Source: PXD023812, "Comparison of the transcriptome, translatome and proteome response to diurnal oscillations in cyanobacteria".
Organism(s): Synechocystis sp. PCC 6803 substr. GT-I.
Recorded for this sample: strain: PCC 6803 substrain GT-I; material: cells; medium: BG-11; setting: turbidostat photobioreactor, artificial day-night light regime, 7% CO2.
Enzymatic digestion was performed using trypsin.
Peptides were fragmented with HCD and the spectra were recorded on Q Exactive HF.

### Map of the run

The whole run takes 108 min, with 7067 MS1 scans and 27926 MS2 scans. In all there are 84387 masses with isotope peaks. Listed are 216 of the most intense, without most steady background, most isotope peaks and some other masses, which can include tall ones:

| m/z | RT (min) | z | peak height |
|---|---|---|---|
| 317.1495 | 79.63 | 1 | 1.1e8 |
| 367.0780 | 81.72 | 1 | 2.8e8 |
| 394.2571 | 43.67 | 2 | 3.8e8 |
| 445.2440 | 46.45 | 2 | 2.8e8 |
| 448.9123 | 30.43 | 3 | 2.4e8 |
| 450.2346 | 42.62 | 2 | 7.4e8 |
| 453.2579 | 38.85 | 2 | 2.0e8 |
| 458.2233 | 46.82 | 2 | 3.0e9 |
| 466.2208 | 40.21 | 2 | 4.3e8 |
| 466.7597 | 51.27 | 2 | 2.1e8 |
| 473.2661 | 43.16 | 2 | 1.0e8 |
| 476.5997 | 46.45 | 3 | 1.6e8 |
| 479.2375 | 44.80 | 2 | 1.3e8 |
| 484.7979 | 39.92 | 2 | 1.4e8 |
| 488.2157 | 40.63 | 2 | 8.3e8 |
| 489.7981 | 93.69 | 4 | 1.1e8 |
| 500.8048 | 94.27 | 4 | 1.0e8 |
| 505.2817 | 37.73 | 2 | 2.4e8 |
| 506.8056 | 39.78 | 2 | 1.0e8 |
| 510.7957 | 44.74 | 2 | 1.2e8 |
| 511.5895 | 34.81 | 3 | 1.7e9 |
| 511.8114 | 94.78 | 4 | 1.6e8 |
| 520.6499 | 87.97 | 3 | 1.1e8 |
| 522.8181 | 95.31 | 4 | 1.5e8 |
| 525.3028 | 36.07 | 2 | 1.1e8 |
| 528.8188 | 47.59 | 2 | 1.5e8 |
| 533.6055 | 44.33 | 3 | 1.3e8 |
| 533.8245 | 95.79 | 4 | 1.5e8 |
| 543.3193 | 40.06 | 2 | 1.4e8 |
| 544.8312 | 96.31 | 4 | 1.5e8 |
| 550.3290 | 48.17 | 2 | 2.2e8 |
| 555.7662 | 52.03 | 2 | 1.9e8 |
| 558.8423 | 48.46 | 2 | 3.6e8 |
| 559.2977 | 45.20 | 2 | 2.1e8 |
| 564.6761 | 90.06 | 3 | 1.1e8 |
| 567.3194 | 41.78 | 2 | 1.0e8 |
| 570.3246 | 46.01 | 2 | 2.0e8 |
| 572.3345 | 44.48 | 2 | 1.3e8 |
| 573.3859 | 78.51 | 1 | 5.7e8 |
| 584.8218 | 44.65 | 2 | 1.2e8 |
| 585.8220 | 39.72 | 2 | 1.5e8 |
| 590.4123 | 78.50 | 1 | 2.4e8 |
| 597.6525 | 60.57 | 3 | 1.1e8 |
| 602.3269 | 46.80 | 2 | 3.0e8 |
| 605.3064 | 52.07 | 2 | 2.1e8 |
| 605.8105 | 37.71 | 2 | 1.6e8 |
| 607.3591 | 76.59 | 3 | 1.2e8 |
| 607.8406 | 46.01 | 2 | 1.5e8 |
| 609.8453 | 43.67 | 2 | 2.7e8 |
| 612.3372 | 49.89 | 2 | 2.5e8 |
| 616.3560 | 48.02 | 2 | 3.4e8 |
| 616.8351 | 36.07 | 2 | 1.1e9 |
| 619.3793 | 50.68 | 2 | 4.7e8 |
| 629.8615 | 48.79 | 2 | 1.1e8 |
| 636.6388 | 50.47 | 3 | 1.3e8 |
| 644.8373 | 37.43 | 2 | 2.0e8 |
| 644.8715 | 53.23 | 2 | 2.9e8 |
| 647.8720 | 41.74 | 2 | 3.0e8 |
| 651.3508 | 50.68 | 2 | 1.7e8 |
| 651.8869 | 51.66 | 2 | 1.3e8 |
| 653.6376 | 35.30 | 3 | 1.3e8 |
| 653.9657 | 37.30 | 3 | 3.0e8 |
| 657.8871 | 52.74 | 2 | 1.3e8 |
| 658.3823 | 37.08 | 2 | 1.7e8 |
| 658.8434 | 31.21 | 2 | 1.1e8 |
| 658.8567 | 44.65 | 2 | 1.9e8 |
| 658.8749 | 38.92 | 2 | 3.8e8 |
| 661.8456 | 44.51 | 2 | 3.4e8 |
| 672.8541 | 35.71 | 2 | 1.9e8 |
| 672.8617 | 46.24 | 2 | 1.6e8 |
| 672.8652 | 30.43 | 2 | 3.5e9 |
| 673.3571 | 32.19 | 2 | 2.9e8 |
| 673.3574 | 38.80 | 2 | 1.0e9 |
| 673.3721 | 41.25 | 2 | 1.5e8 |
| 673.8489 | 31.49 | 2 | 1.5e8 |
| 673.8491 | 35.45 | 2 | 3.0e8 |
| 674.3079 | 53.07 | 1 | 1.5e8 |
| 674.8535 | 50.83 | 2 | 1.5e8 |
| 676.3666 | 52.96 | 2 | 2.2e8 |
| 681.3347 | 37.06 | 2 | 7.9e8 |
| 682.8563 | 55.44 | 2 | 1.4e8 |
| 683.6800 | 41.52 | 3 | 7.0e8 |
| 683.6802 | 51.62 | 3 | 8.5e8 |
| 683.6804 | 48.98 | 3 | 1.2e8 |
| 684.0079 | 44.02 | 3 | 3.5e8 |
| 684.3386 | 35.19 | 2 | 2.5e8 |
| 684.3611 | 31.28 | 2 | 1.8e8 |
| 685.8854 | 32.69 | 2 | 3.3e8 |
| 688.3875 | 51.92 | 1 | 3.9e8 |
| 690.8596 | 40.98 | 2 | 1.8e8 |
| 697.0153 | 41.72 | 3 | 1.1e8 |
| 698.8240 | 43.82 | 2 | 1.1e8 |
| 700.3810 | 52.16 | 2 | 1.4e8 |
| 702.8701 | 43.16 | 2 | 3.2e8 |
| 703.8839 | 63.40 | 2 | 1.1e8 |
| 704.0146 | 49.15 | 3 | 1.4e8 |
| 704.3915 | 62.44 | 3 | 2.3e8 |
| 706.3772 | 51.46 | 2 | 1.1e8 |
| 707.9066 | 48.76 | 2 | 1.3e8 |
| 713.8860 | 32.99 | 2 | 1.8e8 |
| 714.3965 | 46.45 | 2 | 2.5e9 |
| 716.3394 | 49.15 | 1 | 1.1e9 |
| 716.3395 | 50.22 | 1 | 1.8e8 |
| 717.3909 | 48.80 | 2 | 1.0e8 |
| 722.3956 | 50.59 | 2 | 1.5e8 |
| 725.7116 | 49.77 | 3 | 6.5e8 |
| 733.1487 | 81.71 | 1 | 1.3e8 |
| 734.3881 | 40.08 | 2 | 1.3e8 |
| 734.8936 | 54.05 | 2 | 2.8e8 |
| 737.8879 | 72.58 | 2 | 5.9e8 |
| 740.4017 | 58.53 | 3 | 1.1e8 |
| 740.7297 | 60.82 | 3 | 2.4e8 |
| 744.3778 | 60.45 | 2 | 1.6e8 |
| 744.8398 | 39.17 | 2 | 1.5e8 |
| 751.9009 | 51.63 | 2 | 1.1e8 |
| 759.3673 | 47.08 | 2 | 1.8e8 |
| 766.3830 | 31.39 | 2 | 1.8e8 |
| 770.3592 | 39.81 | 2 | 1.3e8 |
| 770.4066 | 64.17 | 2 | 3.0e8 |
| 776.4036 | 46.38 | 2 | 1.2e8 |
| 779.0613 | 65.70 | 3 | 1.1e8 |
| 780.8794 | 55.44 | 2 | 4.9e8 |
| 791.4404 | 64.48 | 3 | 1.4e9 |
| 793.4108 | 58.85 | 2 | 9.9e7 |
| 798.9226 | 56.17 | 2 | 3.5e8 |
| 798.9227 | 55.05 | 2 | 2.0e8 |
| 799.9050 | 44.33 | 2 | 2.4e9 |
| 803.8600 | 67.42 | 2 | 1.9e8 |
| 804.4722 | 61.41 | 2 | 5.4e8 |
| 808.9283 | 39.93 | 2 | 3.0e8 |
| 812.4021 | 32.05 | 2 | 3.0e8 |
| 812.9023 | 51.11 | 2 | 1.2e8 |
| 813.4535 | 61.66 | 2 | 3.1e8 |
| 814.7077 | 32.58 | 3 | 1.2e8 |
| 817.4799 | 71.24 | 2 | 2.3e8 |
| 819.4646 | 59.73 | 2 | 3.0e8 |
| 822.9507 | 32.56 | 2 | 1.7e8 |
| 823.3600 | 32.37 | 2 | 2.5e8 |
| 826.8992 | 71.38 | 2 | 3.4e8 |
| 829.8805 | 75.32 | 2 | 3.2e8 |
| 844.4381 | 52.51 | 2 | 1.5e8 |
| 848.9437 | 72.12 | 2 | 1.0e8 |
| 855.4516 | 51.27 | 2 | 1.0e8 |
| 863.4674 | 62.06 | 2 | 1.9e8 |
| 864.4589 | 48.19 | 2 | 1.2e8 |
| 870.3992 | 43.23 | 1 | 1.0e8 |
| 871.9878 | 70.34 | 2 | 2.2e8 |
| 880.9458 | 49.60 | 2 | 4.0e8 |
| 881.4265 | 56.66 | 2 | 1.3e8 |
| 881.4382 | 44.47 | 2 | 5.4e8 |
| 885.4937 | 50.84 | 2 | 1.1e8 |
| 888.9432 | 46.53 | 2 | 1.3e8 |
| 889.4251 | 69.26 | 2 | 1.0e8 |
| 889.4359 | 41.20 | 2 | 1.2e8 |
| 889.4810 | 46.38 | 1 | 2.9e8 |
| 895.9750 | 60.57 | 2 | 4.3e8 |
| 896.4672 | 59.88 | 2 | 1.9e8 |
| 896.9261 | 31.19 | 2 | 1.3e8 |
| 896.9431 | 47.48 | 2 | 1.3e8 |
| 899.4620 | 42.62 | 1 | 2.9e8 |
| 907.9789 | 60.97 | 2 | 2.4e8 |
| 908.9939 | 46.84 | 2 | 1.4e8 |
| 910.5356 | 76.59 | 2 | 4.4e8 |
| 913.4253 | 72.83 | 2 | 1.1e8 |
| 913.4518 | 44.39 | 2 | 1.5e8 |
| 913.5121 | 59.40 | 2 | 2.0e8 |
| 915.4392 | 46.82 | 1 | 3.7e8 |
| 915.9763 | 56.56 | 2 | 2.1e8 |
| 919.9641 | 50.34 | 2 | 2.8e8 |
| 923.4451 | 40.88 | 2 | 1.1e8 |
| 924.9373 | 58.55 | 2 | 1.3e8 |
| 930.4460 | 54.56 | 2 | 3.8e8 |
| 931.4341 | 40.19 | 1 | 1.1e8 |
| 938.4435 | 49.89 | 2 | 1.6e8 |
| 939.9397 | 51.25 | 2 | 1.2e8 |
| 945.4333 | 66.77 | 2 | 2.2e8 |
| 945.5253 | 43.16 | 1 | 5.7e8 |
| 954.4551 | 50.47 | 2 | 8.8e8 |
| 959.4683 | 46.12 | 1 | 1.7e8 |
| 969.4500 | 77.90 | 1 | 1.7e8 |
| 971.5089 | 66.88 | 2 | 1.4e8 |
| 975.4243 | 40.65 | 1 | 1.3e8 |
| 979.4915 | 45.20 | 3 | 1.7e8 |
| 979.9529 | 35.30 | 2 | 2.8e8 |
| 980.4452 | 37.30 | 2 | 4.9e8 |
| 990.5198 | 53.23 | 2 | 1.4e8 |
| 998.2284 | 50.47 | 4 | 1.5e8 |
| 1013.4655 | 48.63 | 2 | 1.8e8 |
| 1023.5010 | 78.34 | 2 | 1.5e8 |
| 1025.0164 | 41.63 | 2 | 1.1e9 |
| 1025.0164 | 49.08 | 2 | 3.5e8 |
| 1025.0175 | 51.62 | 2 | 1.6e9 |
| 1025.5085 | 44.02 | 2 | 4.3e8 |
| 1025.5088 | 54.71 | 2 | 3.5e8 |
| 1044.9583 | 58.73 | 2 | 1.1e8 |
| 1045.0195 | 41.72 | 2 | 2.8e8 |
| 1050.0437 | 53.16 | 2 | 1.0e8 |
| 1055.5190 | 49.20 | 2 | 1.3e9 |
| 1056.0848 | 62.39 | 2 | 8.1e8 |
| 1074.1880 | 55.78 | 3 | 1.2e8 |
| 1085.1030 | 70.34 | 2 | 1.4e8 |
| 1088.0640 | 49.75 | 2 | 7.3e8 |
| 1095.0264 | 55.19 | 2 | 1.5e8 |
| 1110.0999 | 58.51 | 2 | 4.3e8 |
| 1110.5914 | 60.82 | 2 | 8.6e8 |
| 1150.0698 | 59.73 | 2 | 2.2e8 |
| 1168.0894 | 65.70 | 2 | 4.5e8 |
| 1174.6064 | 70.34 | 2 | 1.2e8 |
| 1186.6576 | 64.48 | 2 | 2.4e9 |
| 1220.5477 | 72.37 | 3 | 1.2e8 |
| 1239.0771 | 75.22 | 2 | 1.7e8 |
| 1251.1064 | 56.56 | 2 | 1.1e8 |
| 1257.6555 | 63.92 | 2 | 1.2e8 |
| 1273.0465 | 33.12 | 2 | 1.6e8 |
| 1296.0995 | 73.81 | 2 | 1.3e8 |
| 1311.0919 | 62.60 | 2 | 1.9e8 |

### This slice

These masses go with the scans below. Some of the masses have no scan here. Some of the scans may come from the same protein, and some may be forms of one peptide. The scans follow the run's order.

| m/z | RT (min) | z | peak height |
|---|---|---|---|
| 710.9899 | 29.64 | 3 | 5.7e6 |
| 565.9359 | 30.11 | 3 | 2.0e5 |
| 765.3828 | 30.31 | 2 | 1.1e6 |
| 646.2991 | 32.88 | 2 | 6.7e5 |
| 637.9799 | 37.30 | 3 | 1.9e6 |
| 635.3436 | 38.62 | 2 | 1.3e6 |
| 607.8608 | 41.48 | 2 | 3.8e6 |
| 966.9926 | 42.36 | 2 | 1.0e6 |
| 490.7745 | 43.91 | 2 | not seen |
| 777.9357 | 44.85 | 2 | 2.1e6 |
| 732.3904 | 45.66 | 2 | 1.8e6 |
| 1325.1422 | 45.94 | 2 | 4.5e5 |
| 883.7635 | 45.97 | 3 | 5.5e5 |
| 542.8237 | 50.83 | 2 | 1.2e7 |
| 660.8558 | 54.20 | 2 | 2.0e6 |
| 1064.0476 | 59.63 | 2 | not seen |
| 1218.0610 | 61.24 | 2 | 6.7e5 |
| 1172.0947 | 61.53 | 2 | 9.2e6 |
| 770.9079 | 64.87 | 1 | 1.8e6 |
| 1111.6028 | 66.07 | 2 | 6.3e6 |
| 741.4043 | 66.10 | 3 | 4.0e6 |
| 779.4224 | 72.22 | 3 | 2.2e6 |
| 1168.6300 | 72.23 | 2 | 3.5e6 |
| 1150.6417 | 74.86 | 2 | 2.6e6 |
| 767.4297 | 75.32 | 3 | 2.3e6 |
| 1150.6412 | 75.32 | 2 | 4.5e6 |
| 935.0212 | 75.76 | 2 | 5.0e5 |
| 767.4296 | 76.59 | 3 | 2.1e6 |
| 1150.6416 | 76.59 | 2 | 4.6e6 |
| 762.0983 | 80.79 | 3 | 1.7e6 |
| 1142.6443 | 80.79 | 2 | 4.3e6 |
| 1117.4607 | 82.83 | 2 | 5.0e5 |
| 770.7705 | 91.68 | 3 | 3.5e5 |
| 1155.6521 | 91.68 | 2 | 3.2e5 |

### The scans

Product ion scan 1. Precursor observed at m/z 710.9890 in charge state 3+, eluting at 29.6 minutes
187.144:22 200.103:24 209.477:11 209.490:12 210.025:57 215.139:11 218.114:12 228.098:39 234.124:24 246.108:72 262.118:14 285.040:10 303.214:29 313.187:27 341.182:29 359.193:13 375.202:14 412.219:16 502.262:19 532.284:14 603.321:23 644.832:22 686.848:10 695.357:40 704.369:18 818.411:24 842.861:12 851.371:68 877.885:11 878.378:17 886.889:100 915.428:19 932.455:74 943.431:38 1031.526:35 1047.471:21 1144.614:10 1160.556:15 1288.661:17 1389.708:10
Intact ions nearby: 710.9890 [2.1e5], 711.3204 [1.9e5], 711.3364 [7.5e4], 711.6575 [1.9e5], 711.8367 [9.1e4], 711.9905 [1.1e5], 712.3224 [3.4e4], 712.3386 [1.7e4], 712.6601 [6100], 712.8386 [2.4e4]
Proposed peptides: no reliable match

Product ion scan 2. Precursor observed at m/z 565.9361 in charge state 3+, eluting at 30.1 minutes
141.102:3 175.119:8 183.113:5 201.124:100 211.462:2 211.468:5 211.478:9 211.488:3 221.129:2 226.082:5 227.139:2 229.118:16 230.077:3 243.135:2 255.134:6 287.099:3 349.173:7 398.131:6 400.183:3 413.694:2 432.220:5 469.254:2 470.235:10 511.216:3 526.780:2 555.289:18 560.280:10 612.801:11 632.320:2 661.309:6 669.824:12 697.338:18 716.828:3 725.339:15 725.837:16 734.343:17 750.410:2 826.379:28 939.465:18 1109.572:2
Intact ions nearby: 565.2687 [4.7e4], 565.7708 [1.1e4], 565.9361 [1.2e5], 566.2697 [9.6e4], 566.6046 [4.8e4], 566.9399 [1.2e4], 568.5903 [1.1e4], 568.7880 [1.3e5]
Proposed peptides:
#1 DLENDGLIEHQQER (confident)
Peak labels: a2 = 201.124; y6 = 826.379; y9^2 = 555.289; y7 = 939.465; y5 = 697.338; y12^2 = 734.343; y12-17^2 = 725.837; b2 = 229.118; y12-18^2 = 725.339; y11^2 = 669.824; y10^2 = 612.801; y4 = 560.280; y7^2 = 470.235; y1 = 175.119; y5^2 = 349.173; y11-17^2 = 661.309; y3 = 432.220; int NDG = 287.099; int ND = 230.077; int NDGL = 400.183; y8^2 = 526.780; y9 = 1109.572; y6^2 = 413.694; int LE = 243.135

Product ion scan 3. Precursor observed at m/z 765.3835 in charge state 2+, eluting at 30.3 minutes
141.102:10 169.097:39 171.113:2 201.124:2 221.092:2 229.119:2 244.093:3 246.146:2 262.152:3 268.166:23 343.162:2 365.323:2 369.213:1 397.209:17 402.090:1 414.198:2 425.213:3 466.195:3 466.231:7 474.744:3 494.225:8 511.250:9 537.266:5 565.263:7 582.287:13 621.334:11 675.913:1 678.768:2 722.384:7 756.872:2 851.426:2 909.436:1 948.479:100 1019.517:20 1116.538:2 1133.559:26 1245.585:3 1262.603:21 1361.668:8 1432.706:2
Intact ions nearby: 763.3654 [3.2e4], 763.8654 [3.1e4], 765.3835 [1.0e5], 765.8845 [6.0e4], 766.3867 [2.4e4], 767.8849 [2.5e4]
Proposed peptides:
#1 PAVENAPETPVYSR (confident)
Peak labels: y8 = 948.479; b2 = 169.097; y10 = 1133.559; b3 = 268.166; y11 = 1262.603; y9 = 1019.517; b4 = 397.209; b6 = 582.287; y5 = 621.334; a2 = 141.102; b5 = 511.250; y12 = 1361.668; b5-17 = 494.225; y6 = 722.384; y8-17^2 = 466.231; b6-17 = 565.263; int EN = 244.093; y11-17 = 1245.585; y8^2 = 474.744; y2 = 262.152; y3 = 425.213; y7 = 851.426; y13 = 1432.706; int AVEN = 414.198; int AV = 171.113; int VE = 229.119; p-17^2 = 756.872; int VEN = 343.162; int VE-28 = 201.124; y10-17 = 1116.538; a4 = 369.213; b9 = 909.436

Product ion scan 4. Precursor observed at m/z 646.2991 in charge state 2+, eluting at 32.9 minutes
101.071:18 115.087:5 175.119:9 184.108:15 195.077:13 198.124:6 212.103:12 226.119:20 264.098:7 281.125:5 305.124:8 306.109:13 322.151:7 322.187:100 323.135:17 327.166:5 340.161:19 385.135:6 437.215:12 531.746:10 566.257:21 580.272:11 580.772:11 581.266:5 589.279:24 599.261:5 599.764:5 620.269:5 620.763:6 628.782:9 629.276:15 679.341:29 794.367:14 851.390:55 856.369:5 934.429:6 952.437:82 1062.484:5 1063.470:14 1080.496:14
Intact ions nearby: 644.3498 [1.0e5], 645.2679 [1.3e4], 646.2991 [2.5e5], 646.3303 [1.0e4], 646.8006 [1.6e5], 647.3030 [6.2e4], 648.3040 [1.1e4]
Proposed peptides:
#1 NPQTGDIEDFR (confident)
Peak labels: y2 = 322.187; y8 = 952.437; y7 = 851.390; y5 = 679.341; y10^2 = 589.279; y4 = 566.257; int PQ = 226.119; b3 = 340.161; immonium Q = 101.071; b3-17 = 323.135; a2 = 184.108; y9 = 1080.496; y9-17 = 1063.470; y6 = 794.367; b2-17 = 195.077; b2 = 212.103; y3 = 437.215; y10-18^2 iso1 = 580.772; y10-18^2 = 580.272; y9-18^2 = 531.746; y1 = 175.119; b3-18 = 322.151; y8-18 = 934.429; int PQ-28 = 198.124; int PQT = 327.166; y9-18 = 1062.484

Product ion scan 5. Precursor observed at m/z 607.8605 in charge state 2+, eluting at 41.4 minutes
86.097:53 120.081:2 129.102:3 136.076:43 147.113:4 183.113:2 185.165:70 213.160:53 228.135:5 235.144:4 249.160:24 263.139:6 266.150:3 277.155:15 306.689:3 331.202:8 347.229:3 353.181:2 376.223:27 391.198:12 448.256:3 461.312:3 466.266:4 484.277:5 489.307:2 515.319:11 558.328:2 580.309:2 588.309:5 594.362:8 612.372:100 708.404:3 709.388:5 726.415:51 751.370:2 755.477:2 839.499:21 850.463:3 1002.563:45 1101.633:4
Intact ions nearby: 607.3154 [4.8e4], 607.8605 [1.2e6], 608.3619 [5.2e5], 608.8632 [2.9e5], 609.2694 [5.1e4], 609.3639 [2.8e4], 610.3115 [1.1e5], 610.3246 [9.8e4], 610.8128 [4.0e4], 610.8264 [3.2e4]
Proposed peptides:
#1 IVYLNPPASIK (confident)
Peak labels: y6 = 612.372; a2 = 185.165; b2 = 213.160; immonium L/I = 86.097; y7 = 726.415; y9 = 1002.563; immonium Y = 136.076; b3 = 376.223; y5-18^2 = 249.160; y8 = 839.499; int YL = 277.155; int YLN = 391.198; y5 = 515.319; y6-18 = 594.362; int VY = 263.139; y7-17 = 709.388; int LN = 228.135; y10 = 1101.633; int PPASI = 466.266; y1 = 147.113; int VY-28 = 235.144; int PPA = 266.150; y3 = 347.229; y6^2 = 306.689; y1-18 = 129.102; a4 = 461.312; y7-18 = 708.404; int PPAS = 353.181; b4 = 489.307

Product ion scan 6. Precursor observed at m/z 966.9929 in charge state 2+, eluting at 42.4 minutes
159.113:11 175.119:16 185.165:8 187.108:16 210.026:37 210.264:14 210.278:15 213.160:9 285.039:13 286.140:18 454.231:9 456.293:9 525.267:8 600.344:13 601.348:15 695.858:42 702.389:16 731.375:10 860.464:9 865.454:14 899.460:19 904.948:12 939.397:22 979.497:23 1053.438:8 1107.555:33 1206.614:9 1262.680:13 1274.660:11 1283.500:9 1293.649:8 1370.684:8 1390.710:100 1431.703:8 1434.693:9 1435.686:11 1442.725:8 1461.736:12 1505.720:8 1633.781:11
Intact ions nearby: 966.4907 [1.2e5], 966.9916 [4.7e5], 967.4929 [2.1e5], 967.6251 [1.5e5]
Proposed peptides:
#1 SVLGDAPSVQNYTANQLR (confident)
Peak labels: y12 = 1390.710; y12^2 = 695.858; y9 = 1107.555; y8 = 979.497; int LGD = 286.140; y6 = 702.389; y1 = 175.119; b2 = 187.108; y5 = 601.348; y7 = 865.454; y13 = 1461.736; a2 = 159.113; y15 = 1633.781; y13^2 = 731.375; b5-18 = 454.231; y10 = 1206.614; int VL = 213.160; b6-18 = 525.267; int VL-28 = 185.165; y11 = 1293.649

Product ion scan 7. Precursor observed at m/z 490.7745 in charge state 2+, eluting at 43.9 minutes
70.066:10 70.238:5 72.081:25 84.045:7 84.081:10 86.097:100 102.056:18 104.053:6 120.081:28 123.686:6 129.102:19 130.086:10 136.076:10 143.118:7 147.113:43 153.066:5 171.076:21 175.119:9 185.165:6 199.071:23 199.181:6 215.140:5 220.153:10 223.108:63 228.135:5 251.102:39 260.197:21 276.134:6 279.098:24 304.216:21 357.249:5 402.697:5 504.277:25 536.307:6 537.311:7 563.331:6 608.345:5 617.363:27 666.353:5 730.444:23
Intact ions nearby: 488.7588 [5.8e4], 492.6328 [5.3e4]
Proposed peptides:
#1 SYLIDITR (confident)
Peak labels: immonium L/I = 86.097; a2 = 223.108; b2 = 251.102; y5 = 617.363; y4 = 504.277; y6 = 730.444; immonium Y = 136.076; y1 = 175.119; int IT = 215.140

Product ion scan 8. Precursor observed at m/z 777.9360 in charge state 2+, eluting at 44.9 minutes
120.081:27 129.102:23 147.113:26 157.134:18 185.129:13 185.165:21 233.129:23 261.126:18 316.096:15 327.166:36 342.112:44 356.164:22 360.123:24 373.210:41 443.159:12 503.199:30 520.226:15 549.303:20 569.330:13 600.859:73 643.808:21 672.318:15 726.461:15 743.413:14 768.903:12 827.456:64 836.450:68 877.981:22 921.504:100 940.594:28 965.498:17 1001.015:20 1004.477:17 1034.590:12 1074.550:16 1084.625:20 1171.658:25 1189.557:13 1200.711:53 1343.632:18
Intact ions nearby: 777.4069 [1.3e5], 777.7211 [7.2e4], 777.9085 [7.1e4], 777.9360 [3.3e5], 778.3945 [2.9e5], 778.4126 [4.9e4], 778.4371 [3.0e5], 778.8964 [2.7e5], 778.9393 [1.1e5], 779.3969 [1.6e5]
Proposed peptides:
#1 [Gln->pyro-Glu]-QSGVPYTIVRPGGLK (fairly confident)
Peak labels: y11^2 = 600.859; y11 = 1200.711; y9 = 940.594; y1 = 147.113; y1-18 = 129.102; y7 = 726.461

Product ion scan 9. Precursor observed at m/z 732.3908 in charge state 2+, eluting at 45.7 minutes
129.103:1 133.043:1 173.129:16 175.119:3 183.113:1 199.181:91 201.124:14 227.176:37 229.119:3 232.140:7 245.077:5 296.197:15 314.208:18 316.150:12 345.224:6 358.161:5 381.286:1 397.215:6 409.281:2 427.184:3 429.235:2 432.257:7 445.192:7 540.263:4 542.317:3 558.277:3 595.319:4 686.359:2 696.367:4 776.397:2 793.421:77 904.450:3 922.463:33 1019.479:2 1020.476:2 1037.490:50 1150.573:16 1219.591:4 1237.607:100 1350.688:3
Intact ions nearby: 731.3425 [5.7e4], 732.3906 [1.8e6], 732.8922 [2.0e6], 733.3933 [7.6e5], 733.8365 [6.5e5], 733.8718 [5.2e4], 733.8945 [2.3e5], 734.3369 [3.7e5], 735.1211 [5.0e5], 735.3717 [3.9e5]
Proposed peptides:
#1 IISLDEPTYSIGR (confident)
Peak labels: y11 = 1237.607; a2 = 199.181; y7 = 793.421; y9 = 1037.490; b2 = 227.176; y8 = 922.463; b3 = 314.208; y10 = 1150.573; int IS-28 = 173.129; b3-18 = 296.197; int IS = 201.124; int SLD = 316.150; y2 = 232.140; y4 = 432.257; int SLDE = 445.192; y3 = 345.224; y7^2 = 397.215; int DE = 245.077; int LDE = 358.161; y11-18 = 1219.591; y5 = 595.319; y6 = 696.367; y12 = 1350.688; y8-18 = 904.450; y1 = 175.119; int LD = 229.119; b5 = 542.317; y7-17 = 776.397; b4-18 = 409.281; int ISLD = 429.235; y9-18 iso1 = 1020.476; y9-18 = 1019.479; int IS-18 = 183.113

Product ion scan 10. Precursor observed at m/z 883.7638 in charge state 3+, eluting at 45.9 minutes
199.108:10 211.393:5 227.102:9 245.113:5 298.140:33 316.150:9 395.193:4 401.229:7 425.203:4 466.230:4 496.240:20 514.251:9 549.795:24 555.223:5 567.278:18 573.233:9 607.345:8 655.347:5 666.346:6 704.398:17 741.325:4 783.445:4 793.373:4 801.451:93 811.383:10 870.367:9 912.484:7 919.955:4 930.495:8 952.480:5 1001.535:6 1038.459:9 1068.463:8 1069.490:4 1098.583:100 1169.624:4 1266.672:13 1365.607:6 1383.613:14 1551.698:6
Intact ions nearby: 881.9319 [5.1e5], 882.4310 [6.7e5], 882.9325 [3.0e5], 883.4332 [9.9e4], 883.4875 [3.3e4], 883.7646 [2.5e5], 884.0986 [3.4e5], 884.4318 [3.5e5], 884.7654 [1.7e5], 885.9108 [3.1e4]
Proposed peptides:
#1 SDLPTPEAPEMTNPAPAEPPPTYVK (fairly confident)
Peak labels: y10 = 1098.583; y7 = 801.451; b3-18 = 298.140; y10^2 = 549.795; b5-18 = 496.240; y6 = 704.398; b13 = 1383.613; y12 = 1266.672; int PT = 199.108; b8 = 811.383; b5 = 514.251; int PE = 227.102; b3 = 316.150; int PEMTN = 573.233; y5 = 607.345; y8 = 930.495; y7^2 = 401.229; y8-18 = 912.484; y9 = 1001.535; b15 = 1551.698; b13-18 = 1365.607; int PPPTYV = 655.347; b8-18 = 793.373; y17^2 = 919.955; int PAPAE = 466.230; b4-18 = 395.193; int PTPE = 425.203; y7-18 = 783.445; y11 = 1169.624

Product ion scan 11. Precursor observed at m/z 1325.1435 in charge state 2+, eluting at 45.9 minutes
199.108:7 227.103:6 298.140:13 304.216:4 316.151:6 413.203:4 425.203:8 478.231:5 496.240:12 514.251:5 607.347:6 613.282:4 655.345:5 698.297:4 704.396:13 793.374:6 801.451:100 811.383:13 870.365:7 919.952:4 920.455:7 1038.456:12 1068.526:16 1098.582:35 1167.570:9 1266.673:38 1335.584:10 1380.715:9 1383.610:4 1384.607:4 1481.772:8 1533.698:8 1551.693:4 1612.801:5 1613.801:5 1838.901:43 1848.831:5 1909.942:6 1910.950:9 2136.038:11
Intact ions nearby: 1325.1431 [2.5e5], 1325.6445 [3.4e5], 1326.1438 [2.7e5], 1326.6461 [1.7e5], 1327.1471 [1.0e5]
The same neutral mass as scan 10, in a different charge state and at about the same time. Recurring here: scan 10's b13, b15, y5, y6, y7, y10, y12 and y17^2.
Proposed peptides:
#1 SDLPTPEAPEMTNPAPAEPPPTYVK (confident)
Peak labels: y7 = 801.451; y17 = 1838.901; y12 = 1266.673; y10 = 1098.582; y20^2 = 1068.526; y6 = 704.396; b8 = 811.383; b3-18 = 298.140; b5-18 = 496.240; y20 = 2136.038; y13 = 1380.715; y22^2 = 1167.570; y18 iso1 = 1910.950; y14 = 1481.772; b15-18 = 1533.698; int PTPE = 425.203; y17^2 iso1 = 920.455; int PT = 199.108; b3 = 316.151; b8-18 = 793.374; int PE = 227.103; y18 = 1909.942; y5 = 607.347; y15 iso1 = 1613.801; int PPPTYV = 655.345; b5 = 514.251; b18 = 1848.831; y15 = 1612.801; b15 = 1551.693; b13 iso1 = 1384.607; b4 = 413.203; y17^2 = 919.952; b13 = 1383.610

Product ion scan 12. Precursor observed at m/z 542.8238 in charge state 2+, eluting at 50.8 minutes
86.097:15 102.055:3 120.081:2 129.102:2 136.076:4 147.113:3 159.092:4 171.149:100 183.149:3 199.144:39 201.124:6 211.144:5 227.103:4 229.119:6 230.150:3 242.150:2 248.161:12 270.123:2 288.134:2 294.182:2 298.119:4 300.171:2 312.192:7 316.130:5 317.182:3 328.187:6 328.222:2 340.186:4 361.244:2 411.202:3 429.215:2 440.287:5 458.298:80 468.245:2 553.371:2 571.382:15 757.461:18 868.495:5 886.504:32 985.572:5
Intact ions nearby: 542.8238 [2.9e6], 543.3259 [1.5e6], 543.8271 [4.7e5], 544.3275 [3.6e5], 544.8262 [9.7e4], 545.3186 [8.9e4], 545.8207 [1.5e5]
Proposed peptides:
#1 VVEWLPLTK (confident)
Peak labels: a2 = 171.149; y4 = 458.298; b2 = 199.144; y7 = 886.504; y6 = 757.461; y5 = 571.382; immonium L/I = 86.097; y2 = 248.161; int PLT = 312.192; b3 = 328.187; int VE = 229.119; int VE-28 = 201.124; int EW = 316.130; y8 = 985.572; y7-18 = 868.495; int LP = 211.144; y4-18 = 440.287; immonium W = 159.092; int EW-18 = 298.119; int LP-28 = 183.149; y1 = 147.113; int EWL-18 = 411.202; immonium E = 102.055; y2-18 = 230.150; int EW-28 = 288.134; int EWL = 429.215; y3 = 361.244; int WL = 300.171; int PLT-18 = 294.182; y1-18 = 129.102; y5-18 = 553.371

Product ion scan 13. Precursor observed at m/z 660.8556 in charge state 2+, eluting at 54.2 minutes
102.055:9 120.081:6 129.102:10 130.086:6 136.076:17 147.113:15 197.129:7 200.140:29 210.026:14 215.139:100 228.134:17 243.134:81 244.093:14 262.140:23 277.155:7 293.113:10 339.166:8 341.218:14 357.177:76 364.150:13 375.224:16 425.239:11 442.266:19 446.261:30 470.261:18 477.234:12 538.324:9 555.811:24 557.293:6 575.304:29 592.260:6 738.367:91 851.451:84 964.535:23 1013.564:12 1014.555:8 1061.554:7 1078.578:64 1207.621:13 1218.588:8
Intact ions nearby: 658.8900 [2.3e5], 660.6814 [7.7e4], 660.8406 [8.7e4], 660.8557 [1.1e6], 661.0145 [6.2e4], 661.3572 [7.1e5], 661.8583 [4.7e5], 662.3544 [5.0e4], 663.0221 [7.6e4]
Proposed peptides:
#1 LENLLYEALDK (confident)
Peak labels: a2 = 215.139; y6 = 738.367; y7 = 851.451; b2 = 243.134; b3 = 357.177; y9 = 1078.578; y4 = 446.261; int NL-28 = 200.140; y5 = 575.304; y8 = 964.535; y2 = 262.140; a4 = 442.266; b4 = 470.261; immonium Y = 136.076; int NL = 228.134; y3 = 375.224; y1 = 147.113; int EN = 244.093; int NLL = 341.218; y10 = 1207.621; int YEA = 364.150; int LYEA = 477.234; y1-18 = 129.102; int YE = 293.113; immonium E = 102.055; b3-18 = 339.166; int LY = 277.155; y9-17 = 1061.554; y1-17 = 130.086; y5-18 = 557.293

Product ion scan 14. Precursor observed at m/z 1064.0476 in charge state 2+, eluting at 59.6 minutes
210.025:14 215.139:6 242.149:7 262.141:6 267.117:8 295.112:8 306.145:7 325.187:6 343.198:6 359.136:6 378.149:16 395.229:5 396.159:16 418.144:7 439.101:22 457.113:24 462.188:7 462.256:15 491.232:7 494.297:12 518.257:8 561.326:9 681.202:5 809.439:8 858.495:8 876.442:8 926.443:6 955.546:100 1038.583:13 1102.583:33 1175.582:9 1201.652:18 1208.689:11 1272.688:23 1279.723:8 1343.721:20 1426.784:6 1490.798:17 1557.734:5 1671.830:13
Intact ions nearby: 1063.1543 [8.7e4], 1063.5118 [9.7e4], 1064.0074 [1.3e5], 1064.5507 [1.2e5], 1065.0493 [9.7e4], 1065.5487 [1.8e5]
Proposed peptides:
#1 MYTLQFAAVM[Oxidation]PPTVVSLDK (confident)
Peak labels: y9 = 955.546; y10 = 1102.583; y12 = 1272.688; y13 = 1343.721; y11 = 1201.652; y14 = 1490.798; b3 = 396.159; b3-18 = 378.149; y4 = 462.256; y10-64 = 1038.583; int PPTVV = 494.297; y12-64 = 1208.689; y5 = 561.326; y13-64 = 1279.723; b2 = 295.112; a2 = 267.117; y8 = 858.495; b4-18 = 491.232; int LQ = 242.149; int TLQ = 343.198; int TL = 215.139; y2 = 262.141; b8 = 926.443; int TLQ-18 = 325.187; int PPTV = 395.229

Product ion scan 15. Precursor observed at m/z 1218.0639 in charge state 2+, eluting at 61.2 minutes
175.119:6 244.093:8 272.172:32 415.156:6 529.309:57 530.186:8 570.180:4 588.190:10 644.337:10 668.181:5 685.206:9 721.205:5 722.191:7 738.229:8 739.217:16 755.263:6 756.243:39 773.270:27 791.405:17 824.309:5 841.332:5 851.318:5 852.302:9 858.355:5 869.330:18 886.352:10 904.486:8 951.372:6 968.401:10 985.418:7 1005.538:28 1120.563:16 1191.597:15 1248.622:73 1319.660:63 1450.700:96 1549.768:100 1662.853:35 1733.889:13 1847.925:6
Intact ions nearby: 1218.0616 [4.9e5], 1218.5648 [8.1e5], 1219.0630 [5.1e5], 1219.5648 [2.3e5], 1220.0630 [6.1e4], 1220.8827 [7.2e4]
Proposed peptides:
#1 NEDNDNAIVMAGADTLFDGSIPR (confident)
Peak labels: y15 = 1549.768; y14 = 1450.700; y12 = 1248.622; y13 = 1319.660; y5 = 529.309; b7-17 = 756.243; y16 = 1662.853; y2 = 272.172; y9 = 1005.538; b7 = 773.270; b8-17 = 869.330; y7 = 791.405; y10 = 1120.563; y11 = 1191.597; y17 = 1733.889; b8 = 886.352; b5 = 588.190; b9-17 = 968.401; y6 = 644.337; b6-17 = 685.206; y8 = 904.486; b2 = 244.093; b9 = 985.418; y1 = 175.119; y18 = 1847.925; int NDNA = 415.156; b7-18 = 755.263; a8 = 858.355; b5-18 = 570.180

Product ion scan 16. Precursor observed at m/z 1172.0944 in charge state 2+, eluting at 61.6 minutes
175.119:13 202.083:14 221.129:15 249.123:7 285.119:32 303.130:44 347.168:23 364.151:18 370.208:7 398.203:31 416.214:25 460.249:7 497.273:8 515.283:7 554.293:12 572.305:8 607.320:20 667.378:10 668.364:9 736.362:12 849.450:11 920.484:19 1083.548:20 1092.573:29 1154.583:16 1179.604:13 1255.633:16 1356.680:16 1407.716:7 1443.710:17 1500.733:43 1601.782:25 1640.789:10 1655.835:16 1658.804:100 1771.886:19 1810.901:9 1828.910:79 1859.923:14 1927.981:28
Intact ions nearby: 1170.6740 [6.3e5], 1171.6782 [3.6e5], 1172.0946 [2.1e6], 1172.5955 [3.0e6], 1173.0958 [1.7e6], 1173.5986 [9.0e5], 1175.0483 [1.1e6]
Proposed peptides:
#1 SNTIVGLGTGSTTAYALEFIGDR (confident)
Peak labels: y16 = 1658.804; y18 = 1828.910; b3 = 303.130; y14 = 1500.733; b3-18 = 285.119; b4-18 = 398.203; y19 = 1927.981; y15 = 1601.782; b4 = 416.214; y3 = 347.168; y5 = 607.320; y9 = 1083.548; y8 = 920.484; y17 = 1771.886; y13 = 1443.710; y11 = 1255.633; y12 = 1356.680; y10 = 1154.583; b2 = 202.083; y1 = 175.119; y6 = 736.362; b6-18 = 554.293; y7 = 849.450; y16-18 = 1640.789; b7-18 = 667.378; b7-17 = 668.364; y18-18 = 1810.901; b5-18 = 497.273; b6 = 572.305; b5 = 515.283; y4 = 460.249

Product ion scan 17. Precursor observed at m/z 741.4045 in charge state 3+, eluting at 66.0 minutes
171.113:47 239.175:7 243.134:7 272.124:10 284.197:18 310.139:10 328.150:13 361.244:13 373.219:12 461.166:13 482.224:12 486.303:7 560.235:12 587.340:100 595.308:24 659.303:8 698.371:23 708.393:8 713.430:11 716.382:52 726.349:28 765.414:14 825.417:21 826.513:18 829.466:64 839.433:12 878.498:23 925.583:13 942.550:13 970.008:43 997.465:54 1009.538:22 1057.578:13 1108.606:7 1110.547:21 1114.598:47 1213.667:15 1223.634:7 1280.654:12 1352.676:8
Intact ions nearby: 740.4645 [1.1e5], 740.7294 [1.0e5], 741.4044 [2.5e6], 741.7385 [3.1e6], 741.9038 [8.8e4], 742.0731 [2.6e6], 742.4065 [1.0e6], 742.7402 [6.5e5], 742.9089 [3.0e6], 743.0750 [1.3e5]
Proposed peptides:
#1 AVLPPGTEIMVGDLLEPETIK (confident)
Peak labels: y5 = 587.340; y7 = 829.466; y6 = 716.382; y10 = 1114.598; b2 = 171.113; y18^2 = 970.008; int PPGTEI = 595.308; b9 = 878.498; y6-18 = 698.371; b10 = 1009.538; b3 = 284.197; y11 = 1213.667; b8 = 765.414; y8 = 942.550; y9 = 1057.578; y3 = 361.244; int PET = 328.150; int PPGTE = 482.224; b13 = 1280.654; int VGD = 272.124; int PET-18 = 310.139; int EI = 243.134; b11 = 1108.606

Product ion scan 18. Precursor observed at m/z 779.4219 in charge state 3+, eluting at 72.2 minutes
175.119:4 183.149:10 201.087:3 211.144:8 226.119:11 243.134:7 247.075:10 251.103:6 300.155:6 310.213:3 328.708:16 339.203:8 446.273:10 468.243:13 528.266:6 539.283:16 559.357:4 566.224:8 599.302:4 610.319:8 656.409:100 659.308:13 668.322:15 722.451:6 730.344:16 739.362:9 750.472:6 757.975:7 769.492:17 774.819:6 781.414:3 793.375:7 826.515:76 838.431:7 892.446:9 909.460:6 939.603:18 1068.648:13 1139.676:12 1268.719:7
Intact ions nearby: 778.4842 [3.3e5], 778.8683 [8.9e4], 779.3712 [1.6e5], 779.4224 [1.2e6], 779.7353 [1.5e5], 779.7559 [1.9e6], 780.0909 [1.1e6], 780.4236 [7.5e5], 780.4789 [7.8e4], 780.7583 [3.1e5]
Proposed peptides:
#1 MDLEGLAPQLEAEIGIPIVTAR (confident)
Peak labels: y6 = 656.409; y8 = 826.515; y9 = 939.603; y7 = 769.492; y6^2 = 328.708; int PQLEA = 539.283; b7 = 730.344; int PQLEAE = 668.322; b6 = 659.308; int PQLE = 468.243; y10 = 1068.648; y11 = 1139.676; int PQ = 226.119; y4 = 446.273; b2 = 247.075; int IP-28 = 183.149; int IP = 211.144; int PQL = 339.203; y12 = 1268.719; int LE = 243.134; int LEG = 300.155; y5 = 559.357; y1 = 175.119; int EA = 201.087; int PIV = 310.213

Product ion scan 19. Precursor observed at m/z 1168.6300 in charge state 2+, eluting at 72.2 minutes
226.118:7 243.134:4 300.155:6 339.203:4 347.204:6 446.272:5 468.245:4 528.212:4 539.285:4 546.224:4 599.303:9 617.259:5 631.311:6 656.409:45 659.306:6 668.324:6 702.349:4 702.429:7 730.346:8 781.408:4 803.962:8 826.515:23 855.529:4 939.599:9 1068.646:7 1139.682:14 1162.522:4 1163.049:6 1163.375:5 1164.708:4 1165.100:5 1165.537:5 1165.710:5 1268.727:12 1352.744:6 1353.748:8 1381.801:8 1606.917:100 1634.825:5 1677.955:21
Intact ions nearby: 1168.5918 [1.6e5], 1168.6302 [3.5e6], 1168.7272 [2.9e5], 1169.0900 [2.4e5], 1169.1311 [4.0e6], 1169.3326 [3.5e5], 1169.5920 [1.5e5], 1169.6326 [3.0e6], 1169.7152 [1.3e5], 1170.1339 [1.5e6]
The same neutral mass as scan 18, in a different charge state and at about the same time. The peaks in common include that scan's b7, y4, y6, y8, y9, y10, y11 and y12.
Proposed peptides:
#1 MDLEGLAPQLEAEIGIPIVTAR (confident)
Peak labels: y15 = 1606.917; y6 = 656.409; y8 = 826.515; y16 = 1677.955; y11 = 1139.682; y12 = 1268.727; y9 = 939.599; y13 = 1381.801; b7 = 730.346; y15^2 = 803.962; y10 = 1068.646; int PQ = 226.118; y3 = 347.204; a6 = 631.311; int LEG = 300.155; b6 = 659.306; int PQLEAE = 668.324; y4 = 446.272; int PQLE = 468.245; b5 = 546.224; int PQLEA = 539.285; int LE = 243.134; a7 = 702.349; int PQL = 339.203; b5-18 = 528.212

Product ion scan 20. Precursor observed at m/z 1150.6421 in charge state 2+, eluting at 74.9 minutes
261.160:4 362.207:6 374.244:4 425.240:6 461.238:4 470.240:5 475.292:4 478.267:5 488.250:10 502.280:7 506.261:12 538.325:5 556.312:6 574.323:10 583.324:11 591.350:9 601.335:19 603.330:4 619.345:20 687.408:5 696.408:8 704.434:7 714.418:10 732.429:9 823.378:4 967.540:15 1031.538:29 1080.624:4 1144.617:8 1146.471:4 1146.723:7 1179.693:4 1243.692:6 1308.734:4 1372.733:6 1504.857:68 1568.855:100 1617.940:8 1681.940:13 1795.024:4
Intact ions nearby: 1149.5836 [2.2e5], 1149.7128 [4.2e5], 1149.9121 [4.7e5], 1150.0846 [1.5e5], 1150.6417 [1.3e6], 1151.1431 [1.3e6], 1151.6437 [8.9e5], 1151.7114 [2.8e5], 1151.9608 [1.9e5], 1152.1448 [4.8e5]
Proposed peptides:
#1 LGSTFLLPVEVIPM[Oxidation]ALTPVMR (fairly confident)
Peak labels: y14 = 1568.855; y14-64 = 1504.857; y9 = 1031.538; b6 = 619.345; b6-18 = 601.335; y9-64 = 967.540; y15 = 1681.940; b5 = 506.261; b7-18 = 714.418; b5-18 = 488.250; a6 = 591.350; b7 = 732.429; y15-64 = 1617.940; y10 = 1144.617; y4 = 502.280; a7 = 704.434; y11 = 1243.692; int PVEV = 425.240; int TFL = 362.207; y12 = 1372.733; int PVEVI = 538.325; a5 = 478.267; y5 = 603.330; int FL = 261.160; int FLL = 374.244; y10-64 = 1080.624; y11-64 = 1179.693; y16 = 1795.024; y12-64 = 1308.734; int TFLL = 475.292

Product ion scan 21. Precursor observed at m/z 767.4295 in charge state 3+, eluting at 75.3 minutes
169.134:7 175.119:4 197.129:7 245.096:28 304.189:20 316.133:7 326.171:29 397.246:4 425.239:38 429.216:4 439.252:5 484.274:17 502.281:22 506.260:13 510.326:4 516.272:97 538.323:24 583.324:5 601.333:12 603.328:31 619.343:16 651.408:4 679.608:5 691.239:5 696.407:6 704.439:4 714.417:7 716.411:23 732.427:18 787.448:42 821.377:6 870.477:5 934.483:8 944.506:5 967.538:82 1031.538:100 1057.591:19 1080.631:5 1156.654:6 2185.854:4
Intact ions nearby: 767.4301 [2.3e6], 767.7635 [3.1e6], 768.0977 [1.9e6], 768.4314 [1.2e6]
The same neutral mass as scan 20, in a different charge state and at about the same time. The peaks in common include scan 20's b5, b6, b7, y4, y5 and y9.
Proposed peptides:
#1 LGSTFLLPVEVIPM[Oxidation]ALTPVMR (confident)
Peak labels: y9 = 1031.538; y9^2 = 516.272; y9-64 = 967.538; y7 = 787.448; int PVEV = 425.239; y5 = 603.328; int PVE = 326.171; int PM[Oxidation] = 245.096; int PVEVI = 538.323; y6 = 716.411; y4 = 502.281; b10 = 1057.591; b7 = 732.427; y9-64^2 = 484.274; b6 = 619.343; b5 = 506.260; b6-18 = 601.333; y8 = 934.483; b7-18 = 714.417; int PV = 197.129; int PV-28 = 169.134; int PM[Oxidation]A = 316.133; b11 = 1156.654; int LPVE = 439.252; y1 = 175.119; int IPM[Oxidation]A = 429.216

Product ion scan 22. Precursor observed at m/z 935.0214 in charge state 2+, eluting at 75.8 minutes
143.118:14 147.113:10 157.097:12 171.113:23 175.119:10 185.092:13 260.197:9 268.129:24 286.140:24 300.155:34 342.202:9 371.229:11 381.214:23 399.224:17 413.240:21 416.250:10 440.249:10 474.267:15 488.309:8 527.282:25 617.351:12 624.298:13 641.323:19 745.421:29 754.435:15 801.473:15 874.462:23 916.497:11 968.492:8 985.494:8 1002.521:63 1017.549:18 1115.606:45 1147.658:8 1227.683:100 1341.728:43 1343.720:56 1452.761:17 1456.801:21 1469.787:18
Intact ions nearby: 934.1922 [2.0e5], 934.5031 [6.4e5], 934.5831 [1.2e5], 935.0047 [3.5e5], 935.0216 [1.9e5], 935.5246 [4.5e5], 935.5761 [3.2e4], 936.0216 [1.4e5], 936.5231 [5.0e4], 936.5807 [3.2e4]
Proposed peptides:
#1 GLELLDLIQEGTLGLER (confident)
Peak labels: y9 = 1002.521; y12 = 1343.720; y10 = 1115.606; b3 = 300.155; y7 = 745.421; b2 = 171.113; y8 = 874.462; b4 = 413.240; y13 = 1456.801; y4 = 474.267; b7 = 754.435; a2 = 143.118; y1 = 175.119; int LLD = 342.202; y9-17 = 985.494
Probable co-eluting peptide: SPTLQNPLTDAIEDLLK/2 at m/z 934.50, with y1 = 147.113; b2 = 185.092; y2 = 260.197; b3 = 286.140; b4 = 399.224; y4 = 488.309; b5 = 527.282; y5 = 617.351; b6 = 641.323; y7 = 801.473; y8 = 916.497; y9 = 1017.549; y11 = 1227.683; y12 = 1341.728; y13 = 1469.787

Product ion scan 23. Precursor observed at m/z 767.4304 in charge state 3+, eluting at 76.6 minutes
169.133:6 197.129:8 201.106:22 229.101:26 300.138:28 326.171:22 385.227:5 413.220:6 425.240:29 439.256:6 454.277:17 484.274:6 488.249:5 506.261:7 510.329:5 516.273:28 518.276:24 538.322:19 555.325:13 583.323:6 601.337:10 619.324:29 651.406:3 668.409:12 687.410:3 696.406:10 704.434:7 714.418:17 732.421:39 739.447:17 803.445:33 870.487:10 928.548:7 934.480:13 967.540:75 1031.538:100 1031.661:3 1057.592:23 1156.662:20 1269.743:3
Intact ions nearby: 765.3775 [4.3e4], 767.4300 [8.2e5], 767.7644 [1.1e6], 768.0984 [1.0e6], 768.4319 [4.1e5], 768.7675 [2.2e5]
Same precursor as scan 21. A modification may sit on another residue here, which would move the fragments between the two sites. Shared peaks include that scan's b5, b10, b11, y8, y9 and y9^2.
Proposed peptides:
#1 LGSTFLLPVEVIPMALTPVM[Oxidation]R (confident)
Peak labels: y9 = 1031.538; y9-64 = 967.540; y7 = 803.445; y5 = 619.324; int PVEV = 425.240; int PMA = 300.138; y9^2 = 516.273; int PM = 229.101; y4 = 518.276; b10 = 1057.592; int PM-28 = 201.106; int PVE = 326.171; b11 = 1156.662; int PVEVI = 538.322; y7-64 = 739.447; b7-18 = 714.418; y4-64 = 454.277; y8 = 934.480; y5-64 = 555.325; y6-64 = 668.409; b6-18 = 601.337; y8-64 = 870.487; int PV = 197.129; b5 = 506.261; b9 = 928.548; int PV-28 = 169.133; y9-64^2 = 484.274; int LPVE = 439.256; int IPMA = 413.220; b5-18 = 488.249; b12 = 1269.743

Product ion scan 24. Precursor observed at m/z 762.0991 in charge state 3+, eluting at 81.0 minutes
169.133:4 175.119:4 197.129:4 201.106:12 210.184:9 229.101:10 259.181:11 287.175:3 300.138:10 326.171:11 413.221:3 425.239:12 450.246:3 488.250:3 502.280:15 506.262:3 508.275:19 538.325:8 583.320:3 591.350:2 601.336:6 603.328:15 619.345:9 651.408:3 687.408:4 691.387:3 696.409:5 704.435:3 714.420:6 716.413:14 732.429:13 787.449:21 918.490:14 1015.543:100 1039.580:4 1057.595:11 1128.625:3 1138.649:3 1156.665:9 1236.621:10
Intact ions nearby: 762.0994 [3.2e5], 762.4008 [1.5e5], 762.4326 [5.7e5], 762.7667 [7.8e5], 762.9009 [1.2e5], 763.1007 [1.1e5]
Relative to scan 21, the neutral mass is about 15.99 Da lighter. Shared peaks include scan 21's b7, b10, b11, y1, y4, y5, y6 and y7. Shifted by that mass, divided by the ion's charge: scan 21's y8 to 918.490, y9 to 1015.543, y9^2 to 508.275.
Proposed peptides:
#1 LGSTFLLPVEVIPMALTPVMR (confident)
Peak labels: y9 = 1015.543; y7 = 787.449; y9^2 = 508.275; y4 = 502.280; y5 = 603.328; y6 = 716.413; y8 = 918.490; b7 = 732.429; int PM-28 = 201.106; int PVEV = 425.239; int PVE = 326.171; b10 = 1057.595; int PM = 229.101; int PMA = 300.138; b6 = 619.345; b11 = 1156.665; int PVEVI = 538.325; b7-18 = 714.420; b6-18 = 601.336; int PV-28 = 169.133; y1 = 175.119; int PV = 197.129; b10-18 = 1039.580; b5 = 506.262; a7 = 704.435; b11-18 = 1138.649; b5-18 = 488.250; y10 = 1128.625; int IPMA = 413.221; a6 = 591.350

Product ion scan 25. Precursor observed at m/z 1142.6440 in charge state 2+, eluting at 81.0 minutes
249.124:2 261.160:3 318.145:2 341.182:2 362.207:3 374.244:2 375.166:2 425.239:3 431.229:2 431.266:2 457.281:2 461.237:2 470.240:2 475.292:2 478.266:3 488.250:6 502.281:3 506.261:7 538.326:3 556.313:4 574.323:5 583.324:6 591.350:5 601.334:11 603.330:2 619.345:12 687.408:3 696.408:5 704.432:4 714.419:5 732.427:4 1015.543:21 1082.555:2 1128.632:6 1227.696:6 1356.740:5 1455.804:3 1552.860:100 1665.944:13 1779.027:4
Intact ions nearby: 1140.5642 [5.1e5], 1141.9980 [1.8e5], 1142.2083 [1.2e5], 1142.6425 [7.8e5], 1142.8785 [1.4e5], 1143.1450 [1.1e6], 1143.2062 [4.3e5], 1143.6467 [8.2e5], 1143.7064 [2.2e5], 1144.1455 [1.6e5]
Same neutral mass as scan 24, at another charge and at about the same time. The peaks in common include that scan's b5, b6, b7, y4, y5, y9 and y10.
Proposed peptides:
#1 LGSTFLLPVEVIPMALTPVMR (confident)
Peak labels: y14 = 1552.860; y9 = 1015.543; y15 = 1665.944; b6 = 619.345; b6-18 = 601.334; b5 = 506.261; y11 = 1227.696; b5-18 = 488.250; y10 = 1128.632; y12 = 1356.740; a6 = 591.350; b7-18 = 714.419; y16 = 1779.027; a7 = 704.432; b7 = 732.427; int PVEV = 425.239; y13 = 1455.804; y4 = 502.281; int TFL = 362.207; a5 = 478.266; int FL = 261.160; int PVEVI = 538.326; int FLL = 374.244; int TFLL = 475.292; y5 = 603.330; int TF = 249.124; b4-18 = 341.182

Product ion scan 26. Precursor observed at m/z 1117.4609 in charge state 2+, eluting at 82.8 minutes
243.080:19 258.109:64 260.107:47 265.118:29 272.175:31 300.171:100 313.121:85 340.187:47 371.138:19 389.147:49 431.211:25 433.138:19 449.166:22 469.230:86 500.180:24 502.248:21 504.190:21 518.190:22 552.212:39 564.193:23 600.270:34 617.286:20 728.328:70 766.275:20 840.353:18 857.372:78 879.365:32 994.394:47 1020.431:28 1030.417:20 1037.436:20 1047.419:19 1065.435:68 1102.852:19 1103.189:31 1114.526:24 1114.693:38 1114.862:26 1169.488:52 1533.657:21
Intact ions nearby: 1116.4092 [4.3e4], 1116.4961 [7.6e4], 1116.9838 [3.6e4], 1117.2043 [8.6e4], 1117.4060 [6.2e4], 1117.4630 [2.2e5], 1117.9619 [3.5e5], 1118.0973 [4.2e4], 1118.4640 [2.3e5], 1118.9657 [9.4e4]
Proposed peptides: not identified

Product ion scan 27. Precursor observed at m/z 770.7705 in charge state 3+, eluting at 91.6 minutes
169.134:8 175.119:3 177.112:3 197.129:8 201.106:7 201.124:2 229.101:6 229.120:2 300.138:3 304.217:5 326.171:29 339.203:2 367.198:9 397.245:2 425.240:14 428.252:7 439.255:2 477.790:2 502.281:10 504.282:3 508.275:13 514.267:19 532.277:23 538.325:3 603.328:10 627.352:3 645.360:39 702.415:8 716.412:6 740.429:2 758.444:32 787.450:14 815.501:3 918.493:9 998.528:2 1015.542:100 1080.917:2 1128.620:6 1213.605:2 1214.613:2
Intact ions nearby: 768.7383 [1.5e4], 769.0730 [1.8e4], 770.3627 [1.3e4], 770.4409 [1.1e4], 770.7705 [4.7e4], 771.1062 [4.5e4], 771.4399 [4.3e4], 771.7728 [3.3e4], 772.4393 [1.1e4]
Compared with scan 24, this peptide measures about 26.01 Da heavier. Recurring here: that scan's y4, y5, y6, y7, y8, y9, y9^2 and y10. Shifted by that mass: that scan's b5 to 532.277, b6 to 645.360, b7 to 758.444.
Proposed peptides:
#1 [Delta:H(2)C(2)]-LGSTFLLPVEVIPMALTPVMR (fairly confident)
Peak labels: y9 = 1015.542; b6 = 645.360; b7 = 758.444; int PVE = 326.171; b5 = 532.277; b5-18 = 514.267; y7 = 787.450; int PVEV = 425.240; y9^2 = 508.275; y4 = 502.281; y5 = 603.328; y8 = 918.493; b4-18 = 367.198; b2 = 197.129; a2 = 169.134; int PM-28 = 201.106; y6 = 716.412; y10 = 1128.620; int PM = 229.101; y1 = 175.119; a5 = 504.282; int PMA = 300.138; b6-18 = 627.352; int PVEVI = 538.325; int VE = 229.120; b7-18 = 740.429; int LPVE = 439.255; int VE-28 = 201.124

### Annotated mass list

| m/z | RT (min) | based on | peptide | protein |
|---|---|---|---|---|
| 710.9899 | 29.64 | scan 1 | unknown | - |
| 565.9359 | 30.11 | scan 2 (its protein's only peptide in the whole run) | DLENDGLIEHQQER | Sll0088 protein (Q55789) (rests on one peptide) |
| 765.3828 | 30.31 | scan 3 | PAVENAPETPVYSR | sll0227 |
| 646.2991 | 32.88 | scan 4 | NPQTGDIEDFR | histidine kinase (P72790) |
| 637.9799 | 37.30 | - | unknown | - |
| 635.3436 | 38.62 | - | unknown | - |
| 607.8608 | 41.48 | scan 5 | IVYLNPPASIK | Slr1103 protein (P72747) |
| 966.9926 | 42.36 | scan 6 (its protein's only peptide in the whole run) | SVLGDAPSVQNYTANQLR | Processing protease (P73670) (rests on one peptide) |
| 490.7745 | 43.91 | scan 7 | SYLIDITR | Slr1103 protein (P72747) |
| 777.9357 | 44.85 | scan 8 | [Gln->pyro-Glu]-QSGVPYTIVRPGGLK | ycf39 |
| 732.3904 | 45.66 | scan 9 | IISLDEPTYSIGR | Slr1103 protein (P72747) |
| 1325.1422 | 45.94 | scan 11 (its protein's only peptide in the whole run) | SDLPTPEAPEMTNPAPAEPPPTYVK | Ssr0109 protein (P72574) (rests on one peptide) |
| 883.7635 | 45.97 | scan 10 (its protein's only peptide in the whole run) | SDLPTPEAPEMTNPAPAEPPPTYVK | Ssr0109 protein (P72574) (rests on one peptide) |
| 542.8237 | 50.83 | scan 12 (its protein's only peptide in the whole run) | VVEWLPLTK | Ssr0332 protein (P74797) (rests on one peptide) |
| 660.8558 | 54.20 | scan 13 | LENLLYEALDK | Slr1103 protein (P72747) |
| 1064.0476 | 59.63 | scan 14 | MYTLQFAAVM[Oxidation]PPTVVSLDK | gshB |
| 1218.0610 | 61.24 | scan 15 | NEDNDNAIVMAGADTLFDGSIPR | ycf39 |
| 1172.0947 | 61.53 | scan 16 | SNTIVGLGTGSTTAYALEFIGDR | rpiA |
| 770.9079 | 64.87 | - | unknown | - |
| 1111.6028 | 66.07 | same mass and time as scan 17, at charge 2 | AVLPPGTEIMVGDLLEPETIK | ycf39 |
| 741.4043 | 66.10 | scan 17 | AVLPPGTEIMVGDLLEPETIK | ycf39 |
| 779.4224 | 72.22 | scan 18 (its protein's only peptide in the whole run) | MDLEGLAPQLEAEIGIPIVTAR | chlN (rests on one peptide) |
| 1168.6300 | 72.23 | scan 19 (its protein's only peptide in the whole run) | MDLEGLAPQLEAEIGIPIVTAR | chlN (rests on one peptide) |
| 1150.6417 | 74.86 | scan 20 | LGSTFLLPVEVIPM[Oxidation]ALTPVMR | rpiA |
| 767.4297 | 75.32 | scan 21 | LGSTFLLPVEVIPM[Oxidation]ALTPVMR | rpiA |
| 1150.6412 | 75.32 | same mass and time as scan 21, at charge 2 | LGSTFLLPVEVIPM[Oxidation]ALTPVMR | rpiA |
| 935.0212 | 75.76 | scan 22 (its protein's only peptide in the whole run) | GLELLDLIQEGTLGLER | sigC (rests on one peptide) |
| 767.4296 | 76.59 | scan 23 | LGSTFLLPVEVIPMALTPVM[Oxidation]R | rpiA |
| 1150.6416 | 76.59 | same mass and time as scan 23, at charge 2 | LGSTFLLPVEVIPMALTPVM[Oxidation]R | rpiA |
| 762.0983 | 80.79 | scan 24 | LGSTFLLPVEVIPMALTPVMR | rpiA |
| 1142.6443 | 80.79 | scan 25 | LGSTFLLPVEVIPMALTPVMR | rpiA |
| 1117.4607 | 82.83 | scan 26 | unknown | - |
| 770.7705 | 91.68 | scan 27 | [Delta:H(2)C(2)]-LGSTFLLPVEVIPMALTPVMR | rpiA |
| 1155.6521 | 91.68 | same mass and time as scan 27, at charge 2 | [Delta:H(2)C(2)]-LGSTFLLPVEVIPMALTPVMR | rpiA |

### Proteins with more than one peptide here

- Scans 5, 7, 9 and 13: 4 peptides of Slr1103 protein (slr1103, P72747). These scans cover residues 21-33, 189-199, 254-261 and 448-458 of its 706 residues.
- Scans 8, 15 and 17: 3 peptides of Ycf39 protein (ycf39, P74029). These scans cover residues 39-59 and 140-177 of its 219 residues.
- Scans 16, 20, 21, 23, 24, 25 and 27: 2 peptides of Ribose-5-phosphate isomerase A (rpiA, Q55766). These scans cover residues 24-46 and 134-154 of its 235 residues.